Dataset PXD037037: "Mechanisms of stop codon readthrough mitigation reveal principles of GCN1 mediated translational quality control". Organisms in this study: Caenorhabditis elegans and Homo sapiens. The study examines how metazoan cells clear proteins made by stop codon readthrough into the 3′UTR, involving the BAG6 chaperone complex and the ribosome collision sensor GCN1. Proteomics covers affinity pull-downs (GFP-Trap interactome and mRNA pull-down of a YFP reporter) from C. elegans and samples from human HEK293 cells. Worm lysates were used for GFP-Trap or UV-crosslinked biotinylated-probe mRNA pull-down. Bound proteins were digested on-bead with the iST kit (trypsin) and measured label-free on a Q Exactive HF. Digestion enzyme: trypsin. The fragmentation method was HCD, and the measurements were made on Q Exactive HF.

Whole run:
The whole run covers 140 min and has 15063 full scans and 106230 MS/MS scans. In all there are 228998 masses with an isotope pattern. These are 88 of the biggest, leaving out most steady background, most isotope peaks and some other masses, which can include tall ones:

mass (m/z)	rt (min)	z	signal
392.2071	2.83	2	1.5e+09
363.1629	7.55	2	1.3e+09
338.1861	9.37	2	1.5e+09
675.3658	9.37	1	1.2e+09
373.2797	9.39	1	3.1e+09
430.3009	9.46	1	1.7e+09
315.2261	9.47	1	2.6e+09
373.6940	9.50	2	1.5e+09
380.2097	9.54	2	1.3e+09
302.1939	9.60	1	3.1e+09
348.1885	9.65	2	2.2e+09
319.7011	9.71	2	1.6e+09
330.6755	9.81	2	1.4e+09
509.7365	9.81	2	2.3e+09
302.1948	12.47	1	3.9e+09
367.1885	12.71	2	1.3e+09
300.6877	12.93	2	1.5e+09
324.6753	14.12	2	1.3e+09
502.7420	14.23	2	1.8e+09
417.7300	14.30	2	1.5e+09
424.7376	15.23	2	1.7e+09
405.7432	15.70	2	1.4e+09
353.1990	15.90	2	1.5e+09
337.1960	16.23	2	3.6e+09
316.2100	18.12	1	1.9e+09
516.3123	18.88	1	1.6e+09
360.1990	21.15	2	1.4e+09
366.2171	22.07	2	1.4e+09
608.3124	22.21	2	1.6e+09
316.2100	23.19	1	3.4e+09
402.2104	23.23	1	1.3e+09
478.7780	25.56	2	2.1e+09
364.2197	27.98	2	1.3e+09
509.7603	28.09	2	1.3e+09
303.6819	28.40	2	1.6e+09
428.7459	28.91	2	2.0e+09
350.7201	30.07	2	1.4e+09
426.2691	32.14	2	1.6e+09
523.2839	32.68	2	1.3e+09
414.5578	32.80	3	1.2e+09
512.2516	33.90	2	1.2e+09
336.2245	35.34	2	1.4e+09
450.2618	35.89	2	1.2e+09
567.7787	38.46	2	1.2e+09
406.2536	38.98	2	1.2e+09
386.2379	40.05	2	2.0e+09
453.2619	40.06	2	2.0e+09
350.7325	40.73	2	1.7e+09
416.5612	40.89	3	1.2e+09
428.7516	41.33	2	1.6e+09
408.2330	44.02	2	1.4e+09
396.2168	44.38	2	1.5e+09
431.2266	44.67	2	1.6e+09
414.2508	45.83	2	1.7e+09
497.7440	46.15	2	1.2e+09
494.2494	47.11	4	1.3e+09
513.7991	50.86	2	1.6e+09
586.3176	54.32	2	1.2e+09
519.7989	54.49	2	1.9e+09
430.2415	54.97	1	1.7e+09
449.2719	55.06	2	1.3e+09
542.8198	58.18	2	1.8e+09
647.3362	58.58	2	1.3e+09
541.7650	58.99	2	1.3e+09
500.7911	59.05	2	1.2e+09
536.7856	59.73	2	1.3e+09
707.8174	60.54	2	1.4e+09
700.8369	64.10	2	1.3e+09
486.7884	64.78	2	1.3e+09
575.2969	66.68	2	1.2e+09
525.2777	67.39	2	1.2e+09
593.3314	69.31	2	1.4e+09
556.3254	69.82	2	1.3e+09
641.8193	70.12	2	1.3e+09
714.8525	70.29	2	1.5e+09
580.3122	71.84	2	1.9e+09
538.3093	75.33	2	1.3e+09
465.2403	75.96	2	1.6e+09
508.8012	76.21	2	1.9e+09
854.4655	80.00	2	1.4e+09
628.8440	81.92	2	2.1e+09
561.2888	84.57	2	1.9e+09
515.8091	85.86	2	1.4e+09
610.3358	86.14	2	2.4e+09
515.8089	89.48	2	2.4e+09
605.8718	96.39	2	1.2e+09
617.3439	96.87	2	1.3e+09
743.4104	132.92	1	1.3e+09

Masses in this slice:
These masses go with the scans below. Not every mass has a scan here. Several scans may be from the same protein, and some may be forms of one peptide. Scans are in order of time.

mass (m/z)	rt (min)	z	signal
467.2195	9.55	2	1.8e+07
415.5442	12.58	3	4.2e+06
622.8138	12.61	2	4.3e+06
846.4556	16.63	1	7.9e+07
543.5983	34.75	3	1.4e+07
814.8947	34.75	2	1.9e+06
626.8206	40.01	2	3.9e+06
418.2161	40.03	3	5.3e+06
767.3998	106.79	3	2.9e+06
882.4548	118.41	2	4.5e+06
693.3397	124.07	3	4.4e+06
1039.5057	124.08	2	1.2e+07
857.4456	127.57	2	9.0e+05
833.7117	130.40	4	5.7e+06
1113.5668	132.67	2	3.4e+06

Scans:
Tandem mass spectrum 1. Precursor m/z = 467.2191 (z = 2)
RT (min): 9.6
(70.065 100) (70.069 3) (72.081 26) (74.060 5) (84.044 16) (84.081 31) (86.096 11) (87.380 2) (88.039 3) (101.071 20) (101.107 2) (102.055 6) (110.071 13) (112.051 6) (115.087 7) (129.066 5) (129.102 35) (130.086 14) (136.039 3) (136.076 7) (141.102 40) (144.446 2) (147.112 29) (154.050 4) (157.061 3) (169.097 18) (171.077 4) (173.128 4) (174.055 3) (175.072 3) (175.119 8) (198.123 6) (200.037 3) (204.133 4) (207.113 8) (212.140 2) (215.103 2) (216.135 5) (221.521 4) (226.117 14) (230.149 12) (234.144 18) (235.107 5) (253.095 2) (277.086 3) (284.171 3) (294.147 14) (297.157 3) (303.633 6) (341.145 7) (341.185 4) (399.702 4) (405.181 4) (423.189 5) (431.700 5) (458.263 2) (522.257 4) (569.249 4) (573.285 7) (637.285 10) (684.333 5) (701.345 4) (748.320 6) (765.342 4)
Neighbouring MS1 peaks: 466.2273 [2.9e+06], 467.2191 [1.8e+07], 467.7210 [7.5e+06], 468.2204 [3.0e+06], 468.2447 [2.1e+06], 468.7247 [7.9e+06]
Sequence: APQDVEM[Oxidation]K
How sure: 0.99
Not ruled out: nothing close
Marked peaks: 70.065 imm(P); 72.081 imm(V); 84.044 imm(E-18); 84.081 imm(K-17); 88.039 imm(D); 101.071 imm(Q); 101.107 imm(K); 102.055 imm(E); 129.102 y1-18; 130.086 y1-17; 141.102 a2; 147.112 y1; 169.097 b2; 198.123 int PQ-28; 215.103 int DV; 226.117 int PQ; 230.149 y2-64; 277.086 int EM[Oxidation]; 294.147 y2; 297.157 b3; 341.145 int PQD; 399.702 y7-64^2; 405.181 y3-18; 423.189 y3; 431.700 y7^2; 458.263 y4-64; 522.257 y4; 573.285 y5-64; 637.285 y5; 701.345 y6-64; 748.320 y6-17; 765.342 y6

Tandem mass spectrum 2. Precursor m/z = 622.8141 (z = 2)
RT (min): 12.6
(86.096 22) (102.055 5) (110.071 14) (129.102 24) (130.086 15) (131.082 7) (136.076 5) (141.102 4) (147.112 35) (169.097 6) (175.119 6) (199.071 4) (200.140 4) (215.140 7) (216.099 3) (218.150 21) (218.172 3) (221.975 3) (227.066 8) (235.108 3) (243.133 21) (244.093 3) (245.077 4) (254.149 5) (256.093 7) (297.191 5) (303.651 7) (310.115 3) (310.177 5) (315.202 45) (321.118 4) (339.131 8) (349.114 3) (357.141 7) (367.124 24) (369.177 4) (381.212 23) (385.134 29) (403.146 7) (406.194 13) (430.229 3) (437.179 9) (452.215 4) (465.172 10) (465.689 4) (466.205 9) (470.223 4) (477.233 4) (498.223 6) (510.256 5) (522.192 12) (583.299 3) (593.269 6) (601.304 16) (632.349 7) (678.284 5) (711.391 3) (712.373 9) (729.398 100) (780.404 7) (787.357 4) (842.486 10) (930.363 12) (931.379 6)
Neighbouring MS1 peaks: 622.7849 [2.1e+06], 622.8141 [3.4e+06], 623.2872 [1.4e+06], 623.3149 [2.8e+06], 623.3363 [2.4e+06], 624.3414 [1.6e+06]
Sequence: EDGTLPTNNRK
How sure: 0.99
Not ruled out: nothing close
Marked peaks: 86.096 imm(L/I); 102.055 a1; 129.102 y1-18; 130.086 y1-17; 147.112 y1; 227.066 b2-18; 245.077 b2; 385.134 b4-18; 403.146 b4; 498.223 b5-18; 583.299 int PTNNR; 632.349 y5; 711.391 y6-18; 712.373 y6-17; 729.398 y6; 842.486 y7

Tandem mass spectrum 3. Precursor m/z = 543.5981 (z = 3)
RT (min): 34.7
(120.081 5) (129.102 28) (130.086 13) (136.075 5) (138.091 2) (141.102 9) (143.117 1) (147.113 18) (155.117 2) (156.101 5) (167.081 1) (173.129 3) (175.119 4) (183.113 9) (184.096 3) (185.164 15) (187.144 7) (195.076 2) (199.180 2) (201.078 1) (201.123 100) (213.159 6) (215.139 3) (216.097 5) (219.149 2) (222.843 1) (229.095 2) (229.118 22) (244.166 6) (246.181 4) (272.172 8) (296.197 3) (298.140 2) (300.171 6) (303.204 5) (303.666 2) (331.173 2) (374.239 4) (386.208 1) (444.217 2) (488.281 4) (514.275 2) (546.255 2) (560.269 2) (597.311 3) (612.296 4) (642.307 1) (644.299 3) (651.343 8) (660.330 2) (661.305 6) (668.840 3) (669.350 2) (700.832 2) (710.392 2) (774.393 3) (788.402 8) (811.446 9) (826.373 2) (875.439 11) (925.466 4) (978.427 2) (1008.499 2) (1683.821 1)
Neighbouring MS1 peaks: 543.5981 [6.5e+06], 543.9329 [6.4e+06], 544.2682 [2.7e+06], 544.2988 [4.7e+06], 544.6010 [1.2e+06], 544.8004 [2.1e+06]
Sequence: DLLSQM[Oxidation]HHYNAGVK
How sure: 0.99
Not ruled out: nothing close
Marked peaks: 129.102 y1-18; 130.086 y1-17; 136.075 imm(Y); 147.113 y1; 201.123 a2; 216.097 int SQ; 229.118 b2; 246.181 y2; 303.204 y3; 374.239 y4; 488.281 y5; 612.296 y11-64^2; 644.299 y11^2; 651.343 y6; 668.840 y12-64^2; 700.832 y12^2; 788.402 y7; 925.466 y8; 1008.499 y9-64
Further peaks fit a co-eluting peptide: VITIM[Oxidation]QNPR/2 at m/z 544.30, with 175.119 y1; 213.159 b2; 272.172 y2; 514.275 y4; 661.305 y5; 774.393 y6; 875.439 y7

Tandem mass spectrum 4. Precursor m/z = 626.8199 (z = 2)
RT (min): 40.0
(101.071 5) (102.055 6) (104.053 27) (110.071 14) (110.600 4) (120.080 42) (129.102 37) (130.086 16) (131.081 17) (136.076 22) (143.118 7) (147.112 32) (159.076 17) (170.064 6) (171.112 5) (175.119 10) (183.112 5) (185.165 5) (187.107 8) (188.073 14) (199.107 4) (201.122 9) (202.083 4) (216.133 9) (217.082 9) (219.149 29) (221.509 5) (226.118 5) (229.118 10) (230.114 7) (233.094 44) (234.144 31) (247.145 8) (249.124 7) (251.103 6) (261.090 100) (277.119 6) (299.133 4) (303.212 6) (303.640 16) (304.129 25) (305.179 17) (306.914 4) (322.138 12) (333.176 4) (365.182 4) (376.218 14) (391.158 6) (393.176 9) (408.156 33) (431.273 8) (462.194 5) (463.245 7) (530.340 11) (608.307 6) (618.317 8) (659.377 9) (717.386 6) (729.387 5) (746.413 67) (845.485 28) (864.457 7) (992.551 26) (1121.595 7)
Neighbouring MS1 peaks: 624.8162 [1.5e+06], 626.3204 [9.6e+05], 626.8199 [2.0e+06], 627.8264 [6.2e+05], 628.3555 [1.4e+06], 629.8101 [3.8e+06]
Sequence: MEFVSEVQRK
How sure: 0.99
Not ruled out: nothing close
Marked peaks: 101.071 imm(Q); 102.055 imm(E); 104.053 imm(M); 120.080 imm(F); 129.102 y1-18; 130.086 y1-17; 147.112 y1; 187.107 int VS; 201.122 int EV-28; 217.082 int SE; 219.149 int FV-28; 229.118 int EV; 233.094 a2; 247.145 int FV; 249.124 int EF-28; 261.090 b2; 277.119 int EF; 303.212 y2; 408.156 b3; 431.273 y3; 530.340 y4; 618.317 p-17^2; 659.377 y5; 729.387 y6-17; 746.413 y6; 845.485 y7; 992.551 y8; 1121.595 y9

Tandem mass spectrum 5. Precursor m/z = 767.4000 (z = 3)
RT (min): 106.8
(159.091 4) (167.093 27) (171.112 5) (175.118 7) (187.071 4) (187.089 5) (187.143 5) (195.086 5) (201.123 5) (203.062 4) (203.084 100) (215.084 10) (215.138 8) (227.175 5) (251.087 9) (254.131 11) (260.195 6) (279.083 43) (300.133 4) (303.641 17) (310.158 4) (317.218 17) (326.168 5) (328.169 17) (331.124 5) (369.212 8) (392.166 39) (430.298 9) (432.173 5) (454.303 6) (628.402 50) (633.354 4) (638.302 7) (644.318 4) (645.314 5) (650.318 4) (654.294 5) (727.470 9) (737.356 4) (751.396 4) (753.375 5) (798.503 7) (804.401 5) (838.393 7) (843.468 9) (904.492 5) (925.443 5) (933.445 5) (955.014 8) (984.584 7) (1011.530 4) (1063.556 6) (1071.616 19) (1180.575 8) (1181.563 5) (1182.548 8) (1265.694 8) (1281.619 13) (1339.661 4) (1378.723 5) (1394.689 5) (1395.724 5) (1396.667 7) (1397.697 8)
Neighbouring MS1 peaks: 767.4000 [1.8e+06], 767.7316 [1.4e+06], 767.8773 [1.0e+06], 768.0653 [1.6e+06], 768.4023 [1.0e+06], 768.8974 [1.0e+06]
Sequence: M[Oxidation]MITSQDVLH[Carbamidomethyl]SWAVPTLGLK
How sure: 0.40
Not ruled out: MM[Oxidation]ITSQDVLH[Carbamidomethyl]SWAVPTLGLK (0.30); another sequence or form (0.30)
Marked peaks (first sequence): 159.091 imm(W); 215.084 b2-64; 251.087 a2; 260.195 y2; 279.083 b2; 317.218 y3; 328.169 b3-64; 331.124 int SQD; 369.212 int AVPT; 392.166 b3; 430.298 y4; 432.173 int TSQD; 628.402 y6; 633.354 y11^2; 727.470 y7; 798.503 y8; 904.492 y16^2; 955.014 y17^2; 984.584 y9; 1071.616 y10; 1265.694 y11

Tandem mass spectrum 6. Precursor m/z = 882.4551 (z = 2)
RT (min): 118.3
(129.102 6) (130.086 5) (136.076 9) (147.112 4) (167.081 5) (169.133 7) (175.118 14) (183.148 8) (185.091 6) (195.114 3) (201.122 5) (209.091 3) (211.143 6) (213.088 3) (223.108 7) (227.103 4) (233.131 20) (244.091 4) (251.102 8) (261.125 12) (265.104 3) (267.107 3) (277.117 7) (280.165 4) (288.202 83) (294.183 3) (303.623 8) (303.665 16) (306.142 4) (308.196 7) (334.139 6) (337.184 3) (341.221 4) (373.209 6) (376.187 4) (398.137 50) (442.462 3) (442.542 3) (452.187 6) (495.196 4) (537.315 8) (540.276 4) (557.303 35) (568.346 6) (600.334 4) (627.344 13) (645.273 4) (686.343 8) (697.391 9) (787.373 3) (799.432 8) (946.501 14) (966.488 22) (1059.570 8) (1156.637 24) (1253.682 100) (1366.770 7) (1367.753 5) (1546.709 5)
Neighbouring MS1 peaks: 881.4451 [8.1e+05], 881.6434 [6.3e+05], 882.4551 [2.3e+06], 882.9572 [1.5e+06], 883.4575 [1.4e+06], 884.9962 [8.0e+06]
Sequence: SYM[Oxidation]LPPLFLEPGDLR
How sure: 0.99
Not ruled out: nothing close
Marked peaks: 136.076 imm(Y); 175.118 y1; 183.148 int LP-28; 195.114 int PP; 209.091 int EP-18; 211.143 int LP; 223.108 a2; 227.103 int EP; 233.131 int M[Oxidation]L-28; 251.102 b2; 261.125 int M[Oxidation]L; 288.202 y2; 308.196 int LPP; 334.139 b3-64; 398.137 b3; 540.276 y5-17; 557.303 y5; 568.346 int PPLFL; 600.334 int PLFLE; 627.344 y11^2; 686.343 y6; 697.391 int PPLFLE; 799.432 y7; 946.501 y8; 1059.570 y9; 1156.637 y10; 1253.682 y11; 1366.770 y12

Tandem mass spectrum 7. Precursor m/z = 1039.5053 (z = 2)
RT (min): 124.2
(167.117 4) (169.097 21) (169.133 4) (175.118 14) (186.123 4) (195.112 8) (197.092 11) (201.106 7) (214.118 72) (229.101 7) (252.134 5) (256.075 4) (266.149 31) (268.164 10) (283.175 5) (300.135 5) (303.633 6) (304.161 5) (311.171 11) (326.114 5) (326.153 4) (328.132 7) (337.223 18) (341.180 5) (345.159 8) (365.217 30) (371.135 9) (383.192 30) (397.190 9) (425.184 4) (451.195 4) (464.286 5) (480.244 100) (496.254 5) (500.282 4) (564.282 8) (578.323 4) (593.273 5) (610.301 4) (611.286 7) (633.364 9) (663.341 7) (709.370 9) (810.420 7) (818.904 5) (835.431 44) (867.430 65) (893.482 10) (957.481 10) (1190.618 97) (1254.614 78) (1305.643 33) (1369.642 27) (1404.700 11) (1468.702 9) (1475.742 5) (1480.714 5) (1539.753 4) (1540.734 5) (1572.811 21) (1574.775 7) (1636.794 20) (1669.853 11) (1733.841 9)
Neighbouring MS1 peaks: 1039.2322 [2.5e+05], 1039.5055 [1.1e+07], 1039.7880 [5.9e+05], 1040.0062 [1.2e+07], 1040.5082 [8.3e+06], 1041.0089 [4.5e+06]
Sequence: VNMPPAVDPAEFFVLM[Oxidation]ER
How sure: 0.99
Not ruled out: nothing close
Marked peaks: 175.118 y1; 186.123 a2; 197.092 b2-17; 214.118 b2; 266.149 int PPA; 268.164 int PAV; 304.161 y2; 326.153 int MPP; 328.132 b3-17; 345.159 b3; 365.217 int PPAV; 383.192 int PAVD; 397.190 int MPPA; 425.184 b4-17; 451.195 y3; 480.244 int PPAVD; 500.282 y4-64; 564.282 y4; 593.273 b6-17; 610.301 b6; 663.341 y5; 709.370 b7; 810.420 y6; 818.904 y14^2; 835.431 y15-64^2; 867.430 y15^2; 893.482 y7-64; 957.481 y7; 1190.618 y10-64; 1254.614 y10; 1305.643 y11-64; 1369.642 y11; 1468.702 y12; 1475.742 y13-64; 1539.753 y13; 1572.811 y14-64; 1636.794 y14; 1669.853 y15-64; 1733.841 y15

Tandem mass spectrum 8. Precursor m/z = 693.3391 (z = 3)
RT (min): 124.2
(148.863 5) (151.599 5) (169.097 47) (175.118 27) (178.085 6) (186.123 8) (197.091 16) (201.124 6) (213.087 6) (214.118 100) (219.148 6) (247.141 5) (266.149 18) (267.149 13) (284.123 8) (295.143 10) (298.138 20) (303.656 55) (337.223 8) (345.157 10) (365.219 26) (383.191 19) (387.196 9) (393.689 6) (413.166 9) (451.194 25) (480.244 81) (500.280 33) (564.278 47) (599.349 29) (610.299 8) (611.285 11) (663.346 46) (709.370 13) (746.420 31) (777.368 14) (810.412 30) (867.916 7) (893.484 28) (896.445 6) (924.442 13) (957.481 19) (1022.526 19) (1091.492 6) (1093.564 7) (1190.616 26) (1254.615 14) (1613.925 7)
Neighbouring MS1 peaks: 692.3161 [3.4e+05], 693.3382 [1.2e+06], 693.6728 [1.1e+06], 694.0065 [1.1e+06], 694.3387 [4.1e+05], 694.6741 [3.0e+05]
Same neutral mass as scan 7, in a different charge state and at about the same time. Recurring here: that scan's b7, y1, y3, y4, y5, y6, y7 and y10.
Sequence: VNMPPAVDPAEFFVLM[Oxidation]ER
How sure: 0.99
Not ruled out: nothing close
Marked peaks: 175.118 y1; 186.123 a2; 197.091 b2-17; 214.118 b2; 266.149 int PPA; 284.123 int DPA; 298.138 int PAE; 345.157 b3; 365.219 int PPAV; 383.191 int PAVD; 387.196 y3-64; 413.166 int DPAE; 451.194 y3; 480.244 int PPAVD; 500.280 y4-64; 564.278 y4; 599.349 y5-64; 610.299 b6; 663.346 y5; 709.370 b7; 746.420 y6-64; 810.412 y6; 893.484 y7-64; 924.442 y16-17^2; 957.481 y7; 1022.526 y8-64; 1093.564 y9-64; 1190.616 y10-64; 1254.615 y10

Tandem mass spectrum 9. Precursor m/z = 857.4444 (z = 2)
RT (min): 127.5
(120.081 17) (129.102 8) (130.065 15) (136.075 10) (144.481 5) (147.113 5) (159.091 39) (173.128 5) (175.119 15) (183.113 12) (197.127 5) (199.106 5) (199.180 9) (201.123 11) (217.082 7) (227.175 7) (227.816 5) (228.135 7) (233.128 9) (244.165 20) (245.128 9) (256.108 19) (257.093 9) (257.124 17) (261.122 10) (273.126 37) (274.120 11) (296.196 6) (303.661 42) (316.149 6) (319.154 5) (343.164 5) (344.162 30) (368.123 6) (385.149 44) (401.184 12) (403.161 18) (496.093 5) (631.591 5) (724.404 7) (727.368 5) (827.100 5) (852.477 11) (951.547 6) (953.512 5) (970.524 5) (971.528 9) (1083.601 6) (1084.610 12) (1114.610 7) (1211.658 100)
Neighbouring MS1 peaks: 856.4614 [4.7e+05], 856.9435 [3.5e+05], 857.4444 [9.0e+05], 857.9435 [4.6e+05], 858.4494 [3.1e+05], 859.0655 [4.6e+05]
Sequence: WSEVPYVQAFFALR as its M+1 isotope
How sure: 0.99
Not ruled out: nothing close
Marked peaks: 120.081 imm(F); 136.075 imm(Y); 159.091 imm(W); 175.119 y1; 197.127 int VP; 217.082 int SE; 228.135 int VQ; 233.128 int PY-28; 256.108 b2-18; 261.122 int PY; 274.120 b2; 316.149 int SEV; 385.149 b3-18; 403.161 b3; 724.404 y6; 852.477 y7; 951.547 y8; 1114.610 y9; 1211.658 y10

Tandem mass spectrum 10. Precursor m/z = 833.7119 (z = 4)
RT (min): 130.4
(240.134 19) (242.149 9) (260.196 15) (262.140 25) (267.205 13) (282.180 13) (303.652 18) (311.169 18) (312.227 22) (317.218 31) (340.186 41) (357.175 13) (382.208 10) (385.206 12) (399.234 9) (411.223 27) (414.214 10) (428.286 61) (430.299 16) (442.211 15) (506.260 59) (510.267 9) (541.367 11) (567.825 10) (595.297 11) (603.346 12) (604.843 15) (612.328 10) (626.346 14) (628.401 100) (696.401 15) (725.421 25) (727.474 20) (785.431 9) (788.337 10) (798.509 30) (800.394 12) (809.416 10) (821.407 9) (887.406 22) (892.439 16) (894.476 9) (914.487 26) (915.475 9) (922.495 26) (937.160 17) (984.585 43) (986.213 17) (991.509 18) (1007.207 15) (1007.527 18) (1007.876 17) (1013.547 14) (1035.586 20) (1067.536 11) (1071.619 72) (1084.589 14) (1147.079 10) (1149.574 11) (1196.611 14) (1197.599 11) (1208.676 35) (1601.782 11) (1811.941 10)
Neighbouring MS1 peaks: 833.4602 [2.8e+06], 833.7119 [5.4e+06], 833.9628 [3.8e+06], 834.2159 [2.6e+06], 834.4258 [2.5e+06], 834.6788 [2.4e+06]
Sequence: VVLPIEAPIRMM[Oxidation]ITSQDVLHSWAVPTLGLK as its M+1 isotope
How sure: 0.45
Not ruled out: VVLPIEAPIRM[Oxidation]MITSQDVLHSWAVPTLGLK as its M+1 isotope (0.45)
Marked peaks (first sequence): 260.196 y2; 282.180 int API; 312.227 b3; 317.218 y3; 340.186 int PIE; 411.223 int PIEA; 430.299 y4; 604.843 y11^2; 628.401 y6; 727.474 y7; 798.509 y8; 937.160 y25^3; 984.585 y9; 1007.207 y27^3; 1071.619 y10; 1208.676 y11

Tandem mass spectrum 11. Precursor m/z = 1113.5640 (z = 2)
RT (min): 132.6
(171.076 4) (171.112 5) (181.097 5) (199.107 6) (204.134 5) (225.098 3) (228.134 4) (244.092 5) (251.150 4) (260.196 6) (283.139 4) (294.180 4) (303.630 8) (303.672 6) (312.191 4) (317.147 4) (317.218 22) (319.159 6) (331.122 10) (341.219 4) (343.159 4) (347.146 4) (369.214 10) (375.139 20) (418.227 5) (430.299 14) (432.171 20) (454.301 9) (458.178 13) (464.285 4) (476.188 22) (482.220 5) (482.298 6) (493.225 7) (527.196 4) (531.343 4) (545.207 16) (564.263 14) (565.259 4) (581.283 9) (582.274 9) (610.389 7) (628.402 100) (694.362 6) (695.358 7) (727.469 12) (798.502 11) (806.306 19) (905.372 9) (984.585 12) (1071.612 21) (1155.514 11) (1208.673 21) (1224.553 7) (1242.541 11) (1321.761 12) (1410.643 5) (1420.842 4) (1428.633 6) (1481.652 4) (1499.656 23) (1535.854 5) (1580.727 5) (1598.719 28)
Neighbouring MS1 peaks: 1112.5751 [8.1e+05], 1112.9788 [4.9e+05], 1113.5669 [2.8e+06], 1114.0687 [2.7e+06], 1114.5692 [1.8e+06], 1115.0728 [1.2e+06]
Sequence: no peptide assigned

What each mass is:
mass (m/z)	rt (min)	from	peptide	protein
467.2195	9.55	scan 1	APQDVEM[Oxidation]K	PSMD3 (or a close relative)
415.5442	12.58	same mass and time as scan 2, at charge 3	EDGTLPTNNRK	TEX10
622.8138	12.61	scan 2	EDGTLPTNNRK	TEX10
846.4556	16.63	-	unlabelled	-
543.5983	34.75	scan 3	DLLSQM[Oxidation]HHYNAGVK	TEX10
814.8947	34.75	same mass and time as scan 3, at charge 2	DLLSQM[Oxidation]HHYNAGVK	TEX10
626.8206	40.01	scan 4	MEFVSEVQRK	MRPS26
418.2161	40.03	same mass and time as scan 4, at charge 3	MEFVSEVQRK	MRPS26
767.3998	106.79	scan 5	M[Oxidation]MITSQDVLH[Carbamidomethyl]SWAVPTLGLK (only a guess)	MT-CO2, if the peptide is right
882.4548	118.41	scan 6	SYM[Oxidation]LPPLFLEPGDLR	MT-CO2
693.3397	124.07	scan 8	VNMPPAVDPAEFFVLM[Oxidation]ER	MRPS26
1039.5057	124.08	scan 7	VNMPPAVDPAEFFVLM[Oxidation]ER	MRPS26
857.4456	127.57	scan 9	WSEVPYVQAFFALR as its M+1 isotope	NCR3LG1
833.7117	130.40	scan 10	VVLPIEAPIRMM[Oxidation]ITSQDVLHSWAVPTLGLK as its M+1 isotope (site uncertain)	MT-CO2
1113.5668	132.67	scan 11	unlabelled	-

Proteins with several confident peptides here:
- Scans 2 and 3: 2 peptides of Testis-expressed protein 10 (TEX10, Q9NXF1, Homo sapiens). These scans cover residues 46-56 and 61-74 of its 929 residues.
- Scans 4, 7 and 8: 2 peptides of Small ribosomal subunit protein mS26 (MRPS26, Q9BYN8, Homo sapiens). These scans cover residues 42-59 and 72-81 of its 205 residues.
- Scans 6 and 10: 2 peptides of Cytochrome c oxidase subunit 2 (MT-CO2, P00403, Homo sapiens). These scans cover residues 120-134 and 142-171 of its 227 residues. Scan 5 may belong here too.